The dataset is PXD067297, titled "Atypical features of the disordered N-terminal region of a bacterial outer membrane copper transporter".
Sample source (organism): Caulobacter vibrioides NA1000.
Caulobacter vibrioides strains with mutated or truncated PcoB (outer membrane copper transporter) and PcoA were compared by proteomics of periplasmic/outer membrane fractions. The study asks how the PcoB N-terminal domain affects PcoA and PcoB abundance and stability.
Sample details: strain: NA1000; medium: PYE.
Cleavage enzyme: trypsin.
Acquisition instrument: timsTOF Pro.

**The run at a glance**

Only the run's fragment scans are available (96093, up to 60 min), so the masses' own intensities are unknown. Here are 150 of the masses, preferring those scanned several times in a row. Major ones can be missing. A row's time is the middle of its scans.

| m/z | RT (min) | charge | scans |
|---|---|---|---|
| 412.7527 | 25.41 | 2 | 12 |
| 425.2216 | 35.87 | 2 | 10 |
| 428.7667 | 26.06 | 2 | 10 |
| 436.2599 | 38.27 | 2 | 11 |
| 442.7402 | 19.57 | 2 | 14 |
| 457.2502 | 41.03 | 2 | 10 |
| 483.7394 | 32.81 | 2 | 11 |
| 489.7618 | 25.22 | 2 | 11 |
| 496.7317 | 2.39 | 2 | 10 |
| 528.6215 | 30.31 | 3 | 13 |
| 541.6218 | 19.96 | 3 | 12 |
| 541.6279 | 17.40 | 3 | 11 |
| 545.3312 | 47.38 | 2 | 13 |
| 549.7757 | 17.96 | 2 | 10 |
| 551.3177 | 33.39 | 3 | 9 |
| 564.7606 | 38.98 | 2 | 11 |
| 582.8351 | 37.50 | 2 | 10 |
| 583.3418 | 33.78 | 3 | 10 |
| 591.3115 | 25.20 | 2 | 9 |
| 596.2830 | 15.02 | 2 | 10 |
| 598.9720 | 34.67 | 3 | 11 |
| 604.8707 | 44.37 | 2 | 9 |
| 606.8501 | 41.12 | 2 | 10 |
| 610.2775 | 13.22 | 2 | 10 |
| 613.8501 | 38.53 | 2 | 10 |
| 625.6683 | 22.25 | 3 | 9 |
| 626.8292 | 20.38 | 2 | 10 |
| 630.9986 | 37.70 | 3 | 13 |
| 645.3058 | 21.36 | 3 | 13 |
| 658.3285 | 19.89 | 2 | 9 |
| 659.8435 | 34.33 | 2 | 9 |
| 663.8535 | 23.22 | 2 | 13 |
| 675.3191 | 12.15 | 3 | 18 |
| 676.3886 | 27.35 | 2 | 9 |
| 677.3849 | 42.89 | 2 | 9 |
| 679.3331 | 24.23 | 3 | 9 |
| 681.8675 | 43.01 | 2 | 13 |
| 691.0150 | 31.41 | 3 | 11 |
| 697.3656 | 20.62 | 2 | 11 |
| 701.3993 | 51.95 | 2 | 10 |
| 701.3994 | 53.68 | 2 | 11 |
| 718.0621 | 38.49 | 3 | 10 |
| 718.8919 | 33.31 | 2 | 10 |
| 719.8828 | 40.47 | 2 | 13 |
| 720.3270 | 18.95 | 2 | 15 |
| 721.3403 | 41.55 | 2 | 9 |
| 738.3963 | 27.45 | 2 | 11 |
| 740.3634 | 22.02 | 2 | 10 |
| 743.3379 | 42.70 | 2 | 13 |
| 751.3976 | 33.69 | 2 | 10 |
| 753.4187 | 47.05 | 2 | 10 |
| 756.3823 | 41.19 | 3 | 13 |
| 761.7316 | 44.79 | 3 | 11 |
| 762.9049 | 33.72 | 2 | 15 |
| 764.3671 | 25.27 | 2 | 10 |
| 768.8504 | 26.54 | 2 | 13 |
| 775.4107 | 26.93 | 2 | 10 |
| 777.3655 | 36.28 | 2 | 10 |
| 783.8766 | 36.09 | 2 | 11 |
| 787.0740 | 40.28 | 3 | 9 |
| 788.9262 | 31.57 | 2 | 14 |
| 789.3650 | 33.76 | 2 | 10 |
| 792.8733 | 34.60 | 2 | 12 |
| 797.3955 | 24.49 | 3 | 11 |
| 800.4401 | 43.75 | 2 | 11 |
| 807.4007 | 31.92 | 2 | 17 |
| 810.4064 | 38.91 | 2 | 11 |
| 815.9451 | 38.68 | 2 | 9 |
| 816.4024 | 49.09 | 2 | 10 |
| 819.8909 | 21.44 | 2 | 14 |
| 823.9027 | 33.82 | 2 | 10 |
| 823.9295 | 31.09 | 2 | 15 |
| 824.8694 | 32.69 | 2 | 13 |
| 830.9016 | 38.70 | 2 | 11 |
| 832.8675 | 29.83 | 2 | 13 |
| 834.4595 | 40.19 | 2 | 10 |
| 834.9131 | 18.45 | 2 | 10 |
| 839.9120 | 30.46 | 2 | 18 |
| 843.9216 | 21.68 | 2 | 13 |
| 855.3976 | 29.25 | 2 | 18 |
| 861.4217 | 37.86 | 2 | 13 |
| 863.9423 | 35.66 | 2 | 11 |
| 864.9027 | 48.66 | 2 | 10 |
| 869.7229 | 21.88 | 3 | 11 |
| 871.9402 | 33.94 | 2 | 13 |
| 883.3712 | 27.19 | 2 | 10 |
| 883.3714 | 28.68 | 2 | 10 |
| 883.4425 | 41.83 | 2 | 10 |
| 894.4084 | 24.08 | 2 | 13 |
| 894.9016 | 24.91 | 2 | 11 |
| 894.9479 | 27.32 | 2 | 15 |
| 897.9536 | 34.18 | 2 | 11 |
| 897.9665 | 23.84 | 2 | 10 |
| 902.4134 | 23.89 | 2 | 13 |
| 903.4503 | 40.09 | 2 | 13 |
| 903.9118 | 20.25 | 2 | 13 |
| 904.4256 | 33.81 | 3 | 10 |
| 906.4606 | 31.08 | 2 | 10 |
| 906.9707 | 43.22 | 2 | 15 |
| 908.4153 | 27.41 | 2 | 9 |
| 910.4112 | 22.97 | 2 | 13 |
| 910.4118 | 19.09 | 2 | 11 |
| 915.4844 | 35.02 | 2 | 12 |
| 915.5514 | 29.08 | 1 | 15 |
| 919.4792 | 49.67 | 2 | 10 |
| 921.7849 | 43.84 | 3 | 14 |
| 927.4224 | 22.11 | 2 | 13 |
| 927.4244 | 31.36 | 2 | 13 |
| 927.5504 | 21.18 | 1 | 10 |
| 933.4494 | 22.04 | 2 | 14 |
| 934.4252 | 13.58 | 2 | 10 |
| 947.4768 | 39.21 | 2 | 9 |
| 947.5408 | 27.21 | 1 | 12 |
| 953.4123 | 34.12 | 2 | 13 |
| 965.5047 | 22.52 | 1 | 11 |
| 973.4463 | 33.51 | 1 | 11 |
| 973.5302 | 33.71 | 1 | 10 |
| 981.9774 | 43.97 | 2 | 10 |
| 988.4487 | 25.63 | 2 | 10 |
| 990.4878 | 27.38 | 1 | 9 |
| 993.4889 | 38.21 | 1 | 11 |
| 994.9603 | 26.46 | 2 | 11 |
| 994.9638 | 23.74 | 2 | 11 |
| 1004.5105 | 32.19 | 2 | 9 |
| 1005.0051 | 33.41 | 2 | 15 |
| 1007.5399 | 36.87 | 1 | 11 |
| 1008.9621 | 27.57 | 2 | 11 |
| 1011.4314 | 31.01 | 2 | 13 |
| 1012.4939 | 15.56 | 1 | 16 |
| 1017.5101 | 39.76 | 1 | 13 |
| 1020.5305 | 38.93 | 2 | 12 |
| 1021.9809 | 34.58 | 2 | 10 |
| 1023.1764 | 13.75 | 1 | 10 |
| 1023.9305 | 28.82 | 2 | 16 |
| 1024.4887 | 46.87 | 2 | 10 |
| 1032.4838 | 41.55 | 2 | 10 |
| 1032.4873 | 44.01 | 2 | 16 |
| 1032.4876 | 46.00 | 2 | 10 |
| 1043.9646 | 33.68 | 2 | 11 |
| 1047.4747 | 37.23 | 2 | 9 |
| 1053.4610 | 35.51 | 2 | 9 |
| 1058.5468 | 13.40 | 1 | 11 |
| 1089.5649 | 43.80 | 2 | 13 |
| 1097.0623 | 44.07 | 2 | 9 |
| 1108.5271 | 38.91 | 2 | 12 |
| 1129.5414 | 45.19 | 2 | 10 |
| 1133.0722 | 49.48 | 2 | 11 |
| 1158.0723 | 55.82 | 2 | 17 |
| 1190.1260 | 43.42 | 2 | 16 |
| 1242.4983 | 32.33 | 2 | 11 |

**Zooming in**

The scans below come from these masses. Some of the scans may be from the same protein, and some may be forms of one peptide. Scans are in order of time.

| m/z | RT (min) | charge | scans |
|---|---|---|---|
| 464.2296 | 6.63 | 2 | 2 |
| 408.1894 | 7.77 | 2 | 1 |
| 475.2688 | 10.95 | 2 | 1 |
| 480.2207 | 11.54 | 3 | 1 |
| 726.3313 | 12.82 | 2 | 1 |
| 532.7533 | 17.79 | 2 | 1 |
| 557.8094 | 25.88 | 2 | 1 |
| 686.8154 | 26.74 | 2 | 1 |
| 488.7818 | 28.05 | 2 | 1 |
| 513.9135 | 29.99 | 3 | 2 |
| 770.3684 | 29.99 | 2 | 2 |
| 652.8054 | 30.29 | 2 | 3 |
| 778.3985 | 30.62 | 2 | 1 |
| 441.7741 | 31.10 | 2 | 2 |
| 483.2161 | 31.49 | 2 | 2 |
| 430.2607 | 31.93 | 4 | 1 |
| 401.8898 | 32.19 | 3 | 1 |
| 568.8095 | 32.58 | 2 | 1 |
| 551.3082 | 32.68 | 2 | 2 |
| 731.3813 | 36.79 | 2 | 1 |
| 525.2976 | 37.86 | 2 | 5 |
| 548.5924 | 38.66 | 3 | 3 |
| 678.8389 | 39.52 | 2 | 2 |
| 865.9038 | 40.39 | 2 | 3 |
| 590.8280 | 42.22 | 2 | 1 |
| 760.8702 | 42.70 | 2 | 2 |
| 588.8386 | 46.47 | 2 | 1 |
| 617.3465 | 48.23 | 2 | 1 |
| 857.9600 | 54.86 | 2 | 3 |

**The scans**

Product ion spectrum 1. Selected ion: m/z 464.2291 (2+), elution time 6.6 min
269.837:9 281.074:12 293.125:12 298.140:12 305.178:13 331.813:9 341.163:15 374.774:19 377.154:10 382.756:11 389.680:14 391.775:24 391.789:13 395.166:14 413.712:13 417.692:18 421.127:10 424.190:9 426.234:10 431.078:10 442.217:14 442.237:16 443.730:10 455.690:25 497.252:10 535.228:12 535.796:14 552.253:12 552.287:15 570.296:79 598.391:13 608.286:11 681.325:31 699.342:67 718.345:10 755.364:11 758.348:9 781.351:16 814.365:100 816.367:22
Annotated peaks: {"305.178": "y3", "442.237": "y4", "570.296": "y6", "699.342": "y7", "814.365": "y8", "781.351": "b8", "552.287": "y6-H2O", "681.325": "y7-H2O", "341.163": "y7-H2O(2+)", "395.166": "internal-EAGH"}
Best match: LDEAGHGTK 99%

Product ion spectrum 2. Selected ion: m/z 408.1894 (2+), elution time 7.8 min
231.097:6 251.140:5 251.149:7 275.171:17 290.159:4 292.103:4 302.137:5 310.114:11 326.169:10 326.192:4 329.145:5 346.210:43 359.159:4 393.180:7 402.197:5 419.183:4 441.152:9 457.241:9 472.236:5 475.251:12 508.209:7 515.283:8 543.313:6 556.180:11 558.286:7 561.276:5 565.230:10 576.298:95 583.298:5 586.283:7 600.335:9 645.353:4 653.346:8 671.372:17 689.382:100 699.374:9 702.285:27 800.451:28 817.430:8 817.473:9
Annotated peaks: {"393.180": "y3", "508.209": "y4", "565.230": "y5", "702.285": "y6", "251.149": "b2", "290.159": "b3-H2O"}
Best match: LHGDMDK 65%

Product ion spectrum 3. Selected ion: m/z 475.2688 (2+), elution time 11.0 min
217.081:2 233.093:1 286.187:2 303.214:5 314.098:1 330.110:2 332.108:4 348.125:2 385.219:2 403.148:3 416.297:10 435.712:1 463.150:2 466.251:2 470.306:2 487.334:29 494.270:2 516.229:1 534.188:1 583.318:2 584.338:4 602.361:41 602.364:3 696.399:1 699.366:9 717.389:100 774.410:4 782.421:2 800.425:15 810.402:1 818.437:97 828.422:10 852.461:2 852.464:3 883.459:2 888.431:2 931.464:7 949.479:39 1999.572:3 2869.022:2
Annotated peaks: no assignments
Best match: no confident match
Seems to contain ions of: MTDDAIKR [z=2] - y2 303.214, b3 348.125, y3 416.297, b4 463.150, y4 487.334, b5 534.188, y5 602.361, y6 717.389, y7 818.437

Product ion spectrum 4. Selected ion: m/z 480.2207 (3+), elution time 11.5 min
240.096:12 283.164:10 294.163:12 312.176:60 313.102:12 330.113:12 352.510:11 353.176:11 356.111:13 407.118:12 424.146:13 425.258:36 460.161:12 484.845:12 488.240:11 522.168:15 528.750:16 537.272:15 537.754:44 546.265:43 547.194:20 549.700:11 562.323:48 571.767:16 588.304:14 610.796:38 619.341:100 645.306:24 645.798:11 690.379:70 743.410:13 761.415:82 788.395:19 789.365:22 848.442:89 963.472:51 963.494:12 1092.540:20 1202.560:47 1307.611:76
Annotated peaks: {"312.176": "y2", "425.258": "y3", "562.323": "y4", "619.341": "y5", "690.379": "y6", "761.415": "y7", "848.442": "y8", "963.472": "y9", "546.265": "y10(2+)", "610.796": "y11(2+)", "1307.611": "y12", "537.272": "y10-H2O(2+)", "537.754": "y10-NH3(2+)", "1202.560": "y11-H2O", "645.306": "y12-H2O(2+)", "645.798": "y12-NH3(2+)", "330.113": "b3-H2O"}
Best match: MSEQDSAAGHLHR 99%

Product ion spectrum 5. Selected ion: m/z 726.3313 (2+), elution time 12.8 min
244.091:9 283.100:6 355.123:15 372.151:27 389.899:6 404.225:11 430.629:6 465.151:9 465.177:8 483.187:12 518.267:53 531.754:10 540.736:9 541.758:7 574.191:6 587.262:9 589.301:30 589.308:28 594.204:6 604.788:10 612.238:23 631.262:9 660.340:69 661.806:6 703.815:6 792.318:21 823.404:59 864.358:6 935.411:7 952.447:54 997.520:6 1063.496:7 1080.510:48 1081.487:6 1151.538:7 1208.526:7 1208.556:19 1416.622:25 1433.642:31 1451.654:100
Annotated peaks: {"404.225": "y3", "518.267": "y4", "589.308": "y5", "660.340": "y6", "823.404": "y7", "952.447": "y8", "1080.510": "y9", "1151.538": "y10", "1208.556": "y11", "604.788": "y11(2+)", "244.091": "b2", "372.151": "b4", "792.318": "b7", "935.411": "y8-NH3", "1063.496": "y9-NH3", "531.754": "y9-H2O(2+)", "283.100": "b3-H2O", "355.123": "b4-NH3", "483.187": "b5-NH3", "612.238": "b6-NH3", "1451.654": "precursor"}
Best match: DQGAQEYAANQTR 99%

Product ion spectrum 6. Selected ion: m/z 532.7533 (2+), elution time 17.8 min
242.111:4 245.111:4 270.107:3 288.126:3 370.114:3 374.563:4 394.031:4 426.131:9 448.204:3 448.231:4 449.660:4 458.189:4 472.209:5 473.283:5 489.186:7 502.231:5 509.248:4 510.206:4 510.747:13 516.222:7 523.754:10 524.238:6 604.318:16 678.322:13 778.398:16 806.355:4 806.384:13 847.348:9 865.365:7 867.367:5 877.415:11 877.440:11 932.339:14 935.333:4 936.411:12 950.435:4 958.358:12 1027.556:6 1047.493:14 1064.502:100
Annotated peaks: {"448.231": "y3", "678.322": "y5", "516.222": "b5", "270.107": "b3-H2O", "523.754": "precursor-H2O(2+)", "524.238": "precursor-NH3(2+)", "1064.502": "precursor"}
Best match: ASEVETLC(cam)R 90%

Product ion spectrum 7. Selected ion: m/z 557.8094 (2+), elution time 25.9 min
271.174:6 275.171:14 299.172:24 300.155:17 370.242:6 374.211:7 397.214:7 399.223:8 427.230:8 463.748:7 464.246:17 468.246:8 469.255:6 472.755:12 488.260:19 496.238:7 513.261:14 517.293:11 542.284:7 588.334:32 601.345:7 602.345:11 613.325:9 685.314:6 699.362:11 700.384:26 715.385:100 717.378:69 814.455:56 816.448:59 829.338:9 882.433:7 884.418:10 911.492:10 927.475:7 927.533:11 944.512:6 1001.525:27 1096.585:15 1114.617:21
Annotated peaks: {"275.171": "y3", "517.293": "y5", "588.334": "y6", "717.378": "y7", "816.448": "y8", "944.512": "y9", "472.755": "y9(2+)", "1001.525": "y10", "299.172": "b3", "911.492": "b9", "370.242": "y4-H2O", "699.362": "y7-H2O", "927.475": "y9-NH3", "463.748": "y9-H2O(2+)", "464.246": "y9-NH3(2+)", "271.174": "a3"}
Best match: LGQVEAELAKG 99%
Probably mixed in: ADIVNLNQAR [z=2] - b3 300.155, y3 374.211, b4 399.223, y4 488.260, y5 601.345, y6 715.385, y7 814.455, y8 927.533

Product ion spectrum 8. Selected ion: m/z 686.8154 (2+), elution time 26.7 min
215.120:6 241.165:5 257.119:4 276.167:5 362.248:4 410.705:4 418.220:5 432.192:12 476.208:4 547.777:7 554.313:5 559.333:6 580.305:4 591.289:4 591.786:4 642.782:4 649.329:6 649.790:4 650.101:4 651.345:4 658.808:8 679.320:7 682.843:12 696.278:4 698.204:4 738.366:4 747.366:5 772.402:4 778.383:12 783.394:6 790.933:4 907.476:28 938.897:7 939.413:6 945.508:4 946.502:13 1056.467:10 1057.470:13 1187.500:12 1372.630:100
Annotated peaks: {"276.167": "y2", "649.329": "y5", "778.383": "y6", "1056.467": "y8", "1187.500": "y9", "432.192": "b4", "649.790": "y10-NH3(2+)", "476.208": "b8-NH3(2+)", "1372.630": "precursor"}
Best match: GKMDYEMLETR 99%

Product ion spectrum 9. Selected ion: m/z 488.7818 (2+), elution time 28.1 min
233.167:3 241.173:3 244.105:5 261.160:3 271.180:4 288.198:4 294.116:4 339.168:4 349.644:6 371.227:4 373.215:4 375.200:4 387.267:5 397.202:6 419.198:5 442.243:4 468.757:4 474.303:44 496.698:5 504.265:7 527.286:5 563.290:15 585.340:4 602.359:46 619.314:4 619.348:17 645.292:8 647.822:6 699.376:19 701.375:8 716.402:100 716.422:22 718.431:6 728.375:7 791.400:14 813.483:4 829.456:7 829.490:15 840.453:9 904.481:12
Annotated peaks: {"288.198": "y2", "387.267": "y3", "474.303": "y4", "602.359": "y5", "716.402": "y6", "829.490": "y7", "261.160": "b2", "375.200": "b3", "271.180": "y2-NH3", "585.340": "y5-NH3", "699.376": "y6-NH3", "233.167": "a2"}
Best match: FINQSVLR 99%

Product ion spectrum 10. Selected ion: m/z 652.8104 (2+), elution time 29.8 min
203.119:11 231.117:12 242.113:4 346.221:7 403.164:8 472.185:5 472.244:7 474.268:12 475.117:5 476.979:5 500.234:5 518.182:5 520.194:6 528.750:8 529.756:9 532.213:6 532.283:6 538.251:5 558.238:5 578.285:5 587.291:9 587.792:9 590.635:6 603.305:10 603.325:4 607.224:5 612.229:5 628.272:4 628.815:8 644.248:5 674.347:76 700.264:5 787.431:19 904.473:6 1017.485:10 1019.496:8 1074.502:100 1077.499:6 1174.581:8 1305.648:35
Annotated peaks: {"474.268": "y4", "603.305": "y5", "674.347": "y6", "787.431": "y7", "1017.485": "y9", "1074.502": "y10", "587.291": "y11(2+)", "231.117": "b2", "403.164": "b4", "500.234": "y9-H2O(2+)", "528.750": "y10-H2O(2+)", "578.285": "y11-H2O(2+)", "203.119": "a2", "587.792": "y11(2+) iso1"}
Best match: MVGDDIAEEGIR 99%

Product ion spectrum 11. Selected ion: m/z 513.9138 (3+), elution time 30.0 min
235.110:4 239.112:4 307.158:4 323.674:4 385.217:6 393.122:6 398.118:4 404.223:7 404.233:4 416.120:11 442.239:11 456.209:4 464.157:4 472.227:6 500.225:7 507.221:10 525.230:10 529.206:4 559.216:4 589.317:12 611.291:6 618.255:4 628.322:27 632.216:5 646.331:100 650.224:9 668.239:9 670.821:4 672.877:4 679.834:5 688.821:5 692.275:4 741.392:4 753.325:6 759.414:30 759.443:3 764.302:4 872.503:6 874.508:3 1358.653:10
Annotated peaks: {"385.217": "y3", "442.239": "y4", "589.317": "y5", "646.331": "y6", "323.674": "y6(2+)", "759.414": "y7", "872.503": "y8", "688.821": "y13(2+)", "235.110": "b2", "668.239": "b6", "628.322": "y6-H2O", "741.392": "y7-H2O", "1358.653": "y13-H2O", "679.834": "y13-H2O(2+)", "650.224": "b6-H2O", "239.112": "internal-HT"}
Best match: YAEGSC(cam)LIGFGHTK 99%

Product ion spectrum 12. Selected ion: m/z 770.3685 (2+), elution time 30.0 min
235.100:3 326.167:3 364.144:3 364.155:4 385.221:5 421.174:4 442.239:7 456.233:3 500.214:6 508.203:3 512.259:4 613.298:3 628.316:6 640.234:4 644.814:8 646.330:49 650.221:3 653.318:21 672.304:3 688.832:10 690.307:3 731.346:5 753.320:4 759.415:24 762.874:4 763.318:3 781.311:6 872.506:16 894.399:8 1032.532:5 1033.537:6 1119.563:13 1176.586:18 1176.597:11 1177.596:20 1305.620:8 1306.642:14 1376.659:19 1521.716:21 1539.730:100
The same neutral mass as scan 11, at another charge and at about the same time. Recurring here: that scan's y3, y4, y6, y7, y8 and y13(2+).
Annotated peaks: {"385.221": "y3", "442.239": "y4", "646.330": "y6", "759.415": "y7", "872.506": "y8", "1032.532": "y9", "1119.563": "y10", "1176.586": "y11", "1305.620": "y12", "653.318": "y12(2+)", "1376.659": "y13", "688.832": "y13(2+)", "364.155": "b3", "421.174": "b4", "508.203": "b5", "781.311": "b7", "894.399": "b8", "628.316": "y6-H2O", "644.814": "y12-NH3(2+)", "650.221": "b6-H2O", "763.318": "b7-H2O", "753.320": "a7", "1539.730": "precursor", "1033.537": "y9 iso1", "1177.596": "y11 iso1"}
Best match: YAEGSC(cam)LIGFGHTK 99%

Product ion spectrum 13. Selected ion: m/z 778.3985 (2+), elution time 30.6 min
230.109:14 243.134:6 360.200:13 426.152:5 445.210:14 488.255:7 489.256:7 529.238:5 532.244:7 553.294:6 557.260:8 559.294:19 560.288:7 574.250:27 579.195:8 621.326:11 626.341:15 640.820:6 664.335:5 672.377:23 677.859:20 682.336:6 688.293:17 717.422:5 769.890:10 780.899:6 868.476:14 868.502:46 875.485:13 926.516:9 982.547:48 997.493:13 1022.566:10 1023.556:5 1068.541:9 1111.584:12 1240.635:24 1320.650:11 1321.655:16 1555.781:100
Annotated peaks: {"360.200": "y3", "488.255": "y4", "559.294": "y5", "672.377": "y6", "868.502": "y8", "982.547": "y10", "1111.584": "y11", "1240.635": "y12", "445.210": "b4", "574.250": "b5", "688.293": "b7", "997.493": "b10", "1068.541": "b11", "769.890": "precursor-NH3(2+)", "1555.781": "precursor", "243.134": "internal-LE"}
Best match: AMLEEGGPVLAQGQR 99%

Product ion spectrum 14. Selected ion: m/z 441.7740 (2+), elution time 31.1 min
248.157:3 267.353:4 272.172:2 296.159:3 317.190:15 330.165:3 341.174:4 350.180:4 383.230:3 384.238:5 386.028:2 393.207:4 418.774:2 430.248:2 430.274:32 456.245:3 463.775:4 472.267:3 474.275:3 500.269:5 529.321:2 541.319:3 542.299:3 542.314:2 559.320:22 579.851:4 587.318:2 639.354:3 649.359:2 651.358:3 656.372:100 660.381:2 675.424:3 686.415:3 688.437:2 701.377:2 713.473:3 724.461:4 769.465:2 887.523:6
Annotated peaks: {"317.190": "y3", "430.274": "y4", "559.320": "y5", "656.372": "y6", "769.465": "y7", "541.319": "y5-H2O", "542.299": "y5-NH3", "639.354": "y6-NH3"}
Best match: LLPEIAAR 99%

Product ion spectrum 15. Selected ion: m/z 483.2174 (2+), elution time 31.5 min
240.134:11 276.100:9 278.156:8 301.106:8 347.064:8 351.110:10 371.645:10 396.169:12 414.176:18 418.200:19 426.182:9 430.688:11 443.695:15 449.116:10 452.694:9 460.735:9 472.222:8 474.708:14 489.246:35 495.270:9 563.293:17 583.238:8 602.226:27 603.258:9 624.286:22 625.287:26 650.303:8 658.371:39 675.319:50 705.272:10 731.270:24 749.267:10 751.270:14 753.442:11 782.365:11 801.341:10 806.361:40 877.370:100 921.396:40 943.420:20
Annotated peaks: no assignments
Best match: not identified

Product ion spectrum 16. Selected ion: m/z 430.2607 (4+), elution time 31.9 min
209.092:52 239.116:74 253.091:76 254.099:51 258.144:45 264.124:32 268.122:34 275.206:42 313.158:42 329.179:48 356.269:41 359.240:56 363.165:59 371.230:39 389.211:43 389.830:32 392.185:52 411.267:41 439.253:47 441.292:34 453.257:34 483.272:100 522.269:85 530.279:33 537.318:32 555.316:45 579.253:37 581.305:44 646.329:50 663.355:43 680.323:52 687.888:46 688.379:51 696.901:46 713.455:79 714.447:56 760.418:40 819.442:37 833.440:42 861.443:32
Annotated peaks: {"275.206": "y2", "713.455": "y6", "483.272": "y8(2+)", "696.901": "y13(2+)", "687.888": "y13-H2O(2+)", "688.379": "y13-NH3(2+)"}
Best match: VILGTVAVHDPELVKK 90%

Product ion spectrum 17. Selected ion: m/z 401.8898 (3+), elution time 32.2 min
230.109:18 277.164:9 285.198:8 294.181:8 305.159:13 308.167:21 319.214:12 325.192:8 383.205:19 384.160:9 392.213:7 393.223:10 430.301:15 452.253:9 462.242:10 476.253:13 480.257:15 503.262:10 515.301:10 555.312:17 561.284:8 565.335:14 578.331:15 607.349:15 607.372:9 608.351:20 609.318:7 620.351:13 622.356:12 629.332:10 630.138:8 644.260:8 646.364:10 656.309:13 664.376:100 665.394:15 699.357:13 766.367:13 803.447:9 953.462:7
Annotated peaks: {"393.223": "y3", "607.349": "y5", "664.376": "y6", "305.159": "y2-NH3", "476.253": "y4-H2O", "646.364": "y6-H2O", "392.213": "y7-H2O(2+)"}
Best match: FIAAHGLTAFR 85%

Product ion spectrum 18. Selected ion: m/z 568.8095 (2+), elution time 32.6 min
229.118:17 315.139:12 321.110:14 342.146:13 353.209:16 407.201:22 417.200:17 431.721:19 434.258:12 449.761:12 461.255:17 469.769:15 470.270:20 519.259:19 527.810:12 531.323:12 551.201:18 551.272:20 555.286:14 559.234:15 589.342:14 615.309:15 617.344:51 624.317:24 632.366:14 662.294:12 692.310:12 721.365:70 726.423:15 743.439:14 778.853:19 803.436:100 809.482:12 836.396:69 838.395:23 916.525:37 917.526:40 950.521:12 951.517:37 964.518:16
Annotated peaks: {"803.436": "y7", "916.525": "y8", "950.521": "b8", "449.761": "y8-H2O(2+)", "917.526": "y8 iso1"}
Best match: GYISYRPIPA 90%
Probably mixed in: TSIDPYGAWK [z=2] - b4 417.200, y5 624.317, y6 721.365, y7 836.396

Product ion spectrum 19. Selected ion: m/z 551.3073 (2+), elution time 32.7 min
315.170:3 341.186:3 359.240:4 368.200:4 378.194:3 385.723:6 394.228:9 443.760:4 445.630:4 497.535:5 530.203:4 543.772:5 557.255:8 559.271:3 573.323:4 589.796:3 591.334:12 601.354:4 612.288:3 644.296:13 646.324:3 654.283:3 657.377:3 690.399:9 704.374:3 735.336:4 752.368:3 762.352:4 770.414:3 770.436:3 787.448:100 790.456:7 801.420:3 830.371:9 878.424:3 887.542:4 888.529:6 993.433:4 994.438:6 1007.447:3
Annotated peaks: {"359.240": "y3", "591.334": "y5", "690.399": "y6", "787.448": "y7", "394.228": "y7(2+)", "443.760": "y8(2+)", "315.170": "b3", "573.323": "y5-H2O", "770.414": "y7-NH3"}
Best match: TNVPVTMLAR 99%

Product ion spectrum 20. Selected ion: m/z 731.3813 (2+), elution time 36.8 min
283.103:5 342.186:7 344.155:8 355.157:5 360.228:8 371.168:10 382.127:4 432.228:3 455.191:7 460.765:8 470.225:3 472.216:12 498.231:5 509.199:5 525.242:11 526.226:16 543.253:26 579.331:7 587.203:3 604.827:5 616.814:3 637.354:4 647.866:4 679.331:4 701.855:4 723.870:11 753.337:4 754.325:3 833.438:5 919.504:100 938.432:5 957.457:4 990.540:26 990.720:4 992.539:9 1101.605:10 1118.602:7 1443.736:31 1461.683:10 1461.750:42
Annotated peaks: {"360.228": "y4", "919.504": "y9", "990.540": "y10", "1118.602": "y11", "344.155": "b4", "472.216": "b5", "543.253": "b6", "455.191": "b5-NH3", "525.242": "b6-H2O", "526.226": "b6-NH3", "753.337": "b8-H2O", "754.325": "b8-NH3", "938.432": "b10-NH3", "1461.750": "precursor", "342.186": "internal-PMI", "371.168": "internal-GNQA"}
Best match: ATGNQAPMIAFGGVK 90%

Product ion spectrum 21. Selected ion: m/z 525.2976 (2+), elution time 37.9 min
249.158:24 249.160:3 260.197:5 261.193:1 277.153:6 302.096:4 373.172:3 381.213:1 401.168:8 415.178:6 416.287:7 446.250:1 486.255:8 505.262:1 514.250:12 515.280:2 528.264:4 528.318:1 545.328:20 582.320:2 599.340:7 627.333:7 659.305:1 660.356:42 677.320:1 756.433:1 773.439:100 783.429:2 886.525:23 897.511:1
Annotated peaks: {"260.197": "y2", "416.287": "y4", "545.328": "y5", "660.356": "y6", "773.439": "y7", "886.525": "y8", "277.153": "b2", "505.262": "b4", "249.160": "a2", "302.096": "internal-DEG", "401.168": "internal-DEGV", "415.178": "internal-LDEG"}
Best match: YLLDEGVLK 99%

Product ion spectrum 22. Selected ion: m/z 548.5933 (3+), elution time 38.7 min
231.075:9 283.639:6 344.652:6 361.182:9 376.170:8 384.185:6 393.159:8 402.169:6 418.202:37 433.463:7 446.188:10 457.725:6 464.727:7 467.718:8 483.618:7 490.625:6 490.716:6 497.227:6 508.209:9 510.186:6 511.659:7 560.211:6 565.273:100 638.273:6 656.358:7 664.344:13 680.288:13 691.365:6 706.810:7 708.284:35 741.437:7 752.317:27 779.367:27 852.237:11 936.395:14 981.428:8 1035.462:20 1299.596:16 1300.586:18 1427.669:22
Annotated peaks: {"508.209": "y4", "464.727": "y8(2+)", "560.211": "b5"}
Best match: DGQC(cam)VRLLHGDMDK 50%

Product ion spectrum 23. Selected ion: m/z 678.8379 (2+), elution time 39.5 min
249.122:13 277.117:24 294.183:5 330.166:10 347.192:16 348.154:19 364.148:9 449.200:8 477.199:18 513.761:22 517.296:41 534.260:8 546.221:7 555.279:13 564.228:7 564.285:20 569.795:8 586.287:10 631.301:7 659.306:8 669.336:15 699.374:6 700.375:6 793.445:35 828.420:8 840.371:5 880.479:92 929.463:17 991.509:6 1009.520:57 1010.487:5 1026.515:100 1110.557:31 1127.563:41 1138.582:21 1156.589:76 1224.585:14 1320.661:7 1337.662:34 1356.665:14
Annotated peaks: {"347.192": "y3", "517.296": "y5", "793.445": "y7", "880.479": "y8", "1009.520": "y9", "1156.589": "y10", "348.154": "b3", "477.199": "b4", "564.228": "b5", "840.371": "b7", "1010.487": "b9", "330.166": "y3-NH3", "991.509": "y9-H2O", "1138.582": "y10-H2O", "569.795": "y10-H2O(2+)", "546.221": "b5-H2O", "659.306": "b6-H2O", "449.200": "a4", "1356.665": "precursor", "249.122": "internal-EF-CO", "277.117": "internal-EF", "364.148": "internal-FES"}
Best match: AEFESLYGLAEK 99%
Probably mixed in: IDTPTELEYFK [z=2] - y2 294.183, y4 586.287, y5 699.374, y7 929.463, y8 1026.515, y9 1127.563

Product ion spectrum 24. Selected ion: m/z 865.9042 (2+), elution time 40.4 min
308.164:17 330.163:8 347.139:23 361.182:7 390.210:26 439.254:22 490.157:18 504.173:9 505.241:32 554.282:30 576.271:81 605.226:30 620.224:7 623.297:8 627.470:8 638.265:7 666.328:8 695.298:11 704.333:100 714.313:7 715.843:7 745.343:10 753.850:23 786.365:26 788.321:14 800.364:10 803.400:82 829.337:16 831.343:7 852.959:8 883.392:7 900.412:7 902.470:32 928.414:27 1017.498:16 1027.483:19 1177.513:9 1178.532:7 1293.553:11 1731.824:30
Annotated peaks: {"390.210": "y4", "505.241": "y5", "576.271": "y6", "704.333": "y7", "803.400": "y8", "902.470": "y9", "1017.498": "y10", "1177.513": "y11", "753.850": "y14(2+)", "439.254": "b4", "554.282": "b5", "714.313": "b6", "829.337": "b7", "928.414": "b8", "1027.483": "b9", "786.365": "y8-NH3", "638.265": "y12-NH3(2+)", "745.343": "y14-NH3(2+)", "308.164": "b3-H2O", "900.412": "a8", "490.157": "internal-DC(cam)DV", "504.173": "internal-LDC(cam)D"}
Best match: (pyro)-QITLDC(cam)DVVQADGGTR 99%

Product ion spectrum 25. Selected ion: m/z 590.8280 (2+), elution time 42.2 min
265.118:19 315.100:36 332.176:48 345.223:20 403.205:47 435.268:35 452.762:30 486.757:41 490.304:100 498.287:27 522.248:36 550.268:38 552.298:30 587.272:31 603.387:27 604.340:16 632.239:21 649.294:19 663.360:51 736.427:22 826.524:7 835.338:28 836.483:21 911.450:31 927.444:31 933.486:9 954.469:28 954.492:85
Annotated peaks: {"403.205": "y4", "550.268": "y5", "663.360": "y6", "332.176": "y6(2+)", "954.469": "y9"}
Best match: LLAGYIFGGNR 90%

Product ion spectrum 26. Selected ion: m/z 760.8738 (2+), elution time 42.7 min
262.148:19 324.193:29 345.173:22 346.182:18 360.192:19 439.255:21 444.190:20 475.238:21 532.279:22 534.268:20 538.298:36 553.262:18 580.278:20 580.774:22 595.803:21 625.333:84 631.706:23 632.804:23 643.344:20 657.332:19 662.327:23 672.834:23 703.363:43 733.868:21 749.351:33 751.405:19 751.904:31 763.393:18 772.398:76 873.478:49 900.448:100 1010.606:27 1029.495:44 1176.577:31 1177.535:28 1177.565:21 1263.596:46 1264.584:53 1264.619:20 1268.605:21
Annotated peaks: {"262.148": "y2", "538.298": "y4", "625.333": "y5", "772.398": "y6", "900.448": "y7", "1029.495": "y8", "1176.577": "y9", "1263.596": "y10", "345.173": "b4", "749.351": "b7", "580.278": "y9-NH3(2+)", "672.834": "y11-H2O(2+)", "580.774": "y9-NH3(2+) iso1"}
Best match: SAVSFEQFSYLSR 99%

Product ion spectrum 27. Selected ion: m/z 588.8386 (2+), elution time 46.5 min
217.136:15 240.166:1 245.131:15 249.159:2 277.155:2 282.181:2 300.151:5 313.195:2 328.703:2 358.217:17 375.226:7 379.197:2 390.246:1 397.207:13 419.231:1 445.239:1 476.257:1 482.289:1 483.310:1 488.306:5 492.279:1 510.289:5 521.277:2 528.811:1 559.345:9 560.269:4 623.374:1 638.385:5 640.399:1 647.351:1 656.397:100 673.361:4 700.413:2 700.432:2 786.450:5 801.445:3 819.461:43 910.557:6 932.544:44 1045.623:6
Annotated peaks: {"375.226": "y3", "488.306": "y4", "559.345": "y5", "656.397": "y6", "328.703": "y6(2+)", "819.461": "y7", "932.544": "y8", "1045.623": "y9", "245.131": "b2", "358.217": "b3", "521.277": "b4", "638.385": "y6-H2O", "801.445": "y7-H2O", "217.136": "a2", "249.159": "internal-LY-CO", "277.155": "internal-LY", "282.181": "internal-PAI", "397.207": "internal-PAID", "510.289": "internal-PAIDL"}
Best match: MILYPAIDLK 99%

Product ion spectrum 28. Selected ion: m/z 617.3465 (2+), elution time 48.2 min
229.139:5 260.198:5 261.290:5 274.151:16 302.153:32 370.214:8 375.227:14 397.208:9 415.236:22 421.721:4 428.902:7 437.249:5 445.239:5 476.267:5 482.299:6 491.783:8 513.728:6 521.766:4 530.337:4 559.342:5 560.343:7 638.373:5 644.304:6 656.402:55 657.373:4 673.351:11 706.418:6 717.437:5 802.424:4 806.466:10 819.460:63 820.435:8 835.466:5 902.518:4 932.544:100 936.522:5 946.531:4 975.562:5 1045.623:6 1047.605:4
Compared with scan 27, this peptide measures about 57.02 Da heavier. The peaks in common include scan 27's y3, y5, y6, y7, y8 and y9. Moved by the same mass: scan 27's b2 to 302.153, b3 to 415.236.
Annotated peaks: {"260.198": "y2", "375.227": "y3", "559.342": "y5", "656.402": "y6", "819.460": "y7", "932.544": "y8", "1045.623": "y9", "302.153": "b2", "415.236": "b3", "802.424": "y7-NH3", "397.208": "internal-PAID"}
Best match: (cam)-MILYPAIDLK 80%; else M(cam)ILYPAIDLK 5%

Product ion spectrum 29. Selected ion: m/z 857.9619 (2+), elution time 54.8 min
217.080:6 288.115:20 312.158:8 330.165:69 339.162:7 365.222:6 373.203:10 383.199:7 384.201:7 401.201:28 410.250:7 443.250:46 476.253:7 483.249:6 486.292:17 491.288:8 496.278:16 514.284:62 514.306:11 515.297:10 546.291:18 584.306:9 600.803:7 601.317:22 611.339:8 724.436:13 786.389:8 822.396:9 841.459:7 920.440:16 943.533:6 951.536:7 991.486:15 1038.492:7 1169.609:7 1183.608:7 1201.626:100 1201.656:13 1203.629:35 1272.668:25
Annotated peaks: {"546.291": "y5", "920.440": "y9", "991.486": "y10", "1201.626": "y12", "601.317": "y12(2+)", "1272.668": "y13", "217.080": "b2", "330.165": "b3", "443.250": "b4", "514.284": "b5", "611.339": "b6", "724.436": "b7", "1169.609": "b12", "401.201": "y8-H2O(2+)", "1183.608": "y12-H2O", "312.158": "b3-H2O", "496.278": "b5-H2O", "486.292": "a5"}
Best match: DTLLAPLATAMAEAQAK 90%

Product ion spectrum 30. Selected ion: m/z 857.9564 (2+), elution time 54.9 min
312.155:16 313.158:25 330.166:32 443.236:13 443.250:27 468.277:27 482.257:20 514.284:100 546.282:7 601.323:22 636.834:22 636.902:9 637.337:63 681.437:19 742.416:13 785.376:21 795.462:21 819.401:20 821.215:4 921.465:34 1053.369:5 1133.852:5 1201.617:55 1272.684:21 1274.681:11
Same precursor as scan 29 and at about the same time. The peaks in common include that scan's b3, b4, b5, y5, y12, y12(2+) and y13.
Annotated peaks: {"546.282": "y5", "819.401": "y8", "1201.617": "y12", "601.323": "y12(2+)", "1272.684": "y13", "636.834": "y13(2+)", "330.166": "b3", "443.250": "b4", "514.284": "b5", "795.462": "b8", "312.155": "b3-H2O"}
Best match: DTLLAPLATAMAEAQAK 90%

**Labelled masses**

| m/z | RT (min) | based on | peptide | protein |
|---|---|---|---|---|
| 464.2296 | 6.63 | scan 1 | LDEAGHGTK | Type I restriction-modification system specificity subunit (A0A0H3C7H7) |
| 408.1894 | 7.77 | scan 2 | LHGDMDK (uncertain) | hisA, if the peptide is right |
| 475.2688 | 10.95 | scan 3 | unknown | - |
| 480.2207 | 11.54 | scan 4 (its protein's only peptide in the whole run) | MSEQDSAAGHLHR | Membrane spanning protein (A0A0H3C4R7) (rests on one peptide) |
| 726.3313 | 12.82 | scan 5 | DQGAQEYAANQTR | Ferritin-like superfamily protein (A0A0H3CDI1) |
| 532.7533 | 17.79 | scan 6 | ASEVETLC(cam)R | Type I restriction-modification system specificity subunit (A0A0H3C7H7) |
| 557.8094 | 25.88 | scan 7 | LGQVEAELAKG | 2-hydroxychromene-2-carboxylate isomerase (A0A0H3C7J7) |
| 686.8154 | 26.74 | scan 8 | GKMDYEMLETR | 2-hydroxychromene-2-carboxylate isomerase (A0A0H3C7J7) |
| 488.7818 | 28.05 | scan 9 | FINQSVLR | Ferritin-like superfamily protein (A0A0H3CDI1) |
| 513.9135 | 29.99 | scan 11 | YAEGSC(cam)LIGFGHTK | rph |
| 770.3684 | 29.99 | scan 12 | YAEGSC(cam)LIGFGHTK | rph |
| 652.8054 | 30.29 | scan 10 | MVGDDIAEEGIR | Ferritin-like superfamily protein (A0A0H3CDI1) |
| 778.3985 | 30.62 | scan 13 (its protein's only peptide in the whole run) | AMLEEGGPVLAQGQR | Epoxide hydrolase (A0A0H3CE67) (rests on one peptide) |
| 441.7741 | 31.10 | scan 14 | LLPEIAAR | 2-hydroxychromene-2-carboxylate isomerase (A0A0H3C7J7) |
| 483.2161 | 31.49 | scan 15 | unknown | - |
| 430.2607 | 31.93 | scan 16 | VILGTVAVHDPELVKK | hisA |
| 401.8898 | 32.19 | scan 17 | FIAAHGLTAFR | 2-hydroxychromene-2-carboxylate isomerase (A0A0H3C7J7) |
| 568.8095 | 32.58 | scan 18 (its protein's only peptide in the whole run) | GYISYRPIPA | Uncharacterized protein (A0A0H3CB42) (rests on one peptide) |
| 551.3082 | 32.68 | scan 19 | TNVPVTMLAR | recR |
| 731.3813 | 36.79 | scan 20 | ATGNQAPMIAFGGVK | 2-hydroxychromene-2-carboxylate isomerase (A0A0H3C7J7) |
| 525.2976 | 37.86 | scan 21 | YLLDEGVLK | rph |
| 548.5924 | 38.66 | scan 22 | DGQC(cam)VRLLHGDMDK (uncertain) | hisA, if the peptide is right |
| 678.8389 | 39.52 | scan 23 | AEFESLYGLAEK | rph |
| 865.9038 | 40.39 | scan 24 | (pyro)-QITLDC(cam)DVVQADGGTR | rph |
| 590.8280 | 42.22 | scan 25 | LLAGYIFGGNR | SOUL domain heme-binding protein (A0A0H3C9K4) |
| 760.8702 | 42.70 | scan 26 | SAVSFEQFSYLSR | Type I restriction-modification system specificity subunit (A0A0H3C7H7) |
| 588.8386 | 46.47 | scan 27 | MILYPAIDLK | hisA |
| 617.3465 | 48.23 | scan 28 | (cam)-MILYPAIDLK (site uncertain) | hisA |
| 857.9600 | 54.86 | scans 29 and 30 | DTLLAPLATAMAEAQAK | recR |

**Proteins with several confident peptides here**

- Scans 1, 6 and 26: 3 peptides of Type I restriction-modification system specificity subunit (CCNA_00657, A0A0H3C7H7). These scans cover residues 139-156 and 357-369 of its 450 residues.
- Scans 5, 9 and 10: 3 peptides of Ferritin-like superfamily protein (CCNA_03593, A0A0H3CDI1). These scans cover residues 96-103, 128-140 and 344-355 of its 375 residues.
- Scans 7, 8, 14, 17 and 20: 5 peptides of 2-hydroxychromene-2-carboxylate isomerase (CCNA_00680, A0A0H3C7J7). These scans cover residues 32-39, 57-82, 84-94 and 201-211 of its 211 residues.
- Scans 11, 12, 21, 23 and 24: 4 peptides of Ribonuclease PH (rph, B8GXP2). These scans cover residues 23-36, 111-126, 143-151 and 212-223 of its 238 residues.
- Scans 16, 27 and 28: 2 peptides of 1-(5-phosphoribosyl)-5-[(5-phosphoribosylamino)methylideneamino] imidazole-4-carboxamide isomerase (hisA, Q9A230). These scans cover residues 1-10 and 100-115 of its 241 residues. Scans 2 and 22 may belong here too.
- Scans 19, 29 and 30: 2 peptides of Recombination protein RecR (recR, B8GYE0). These scans cover residues 39-55 and 165-174 of its 200 residues.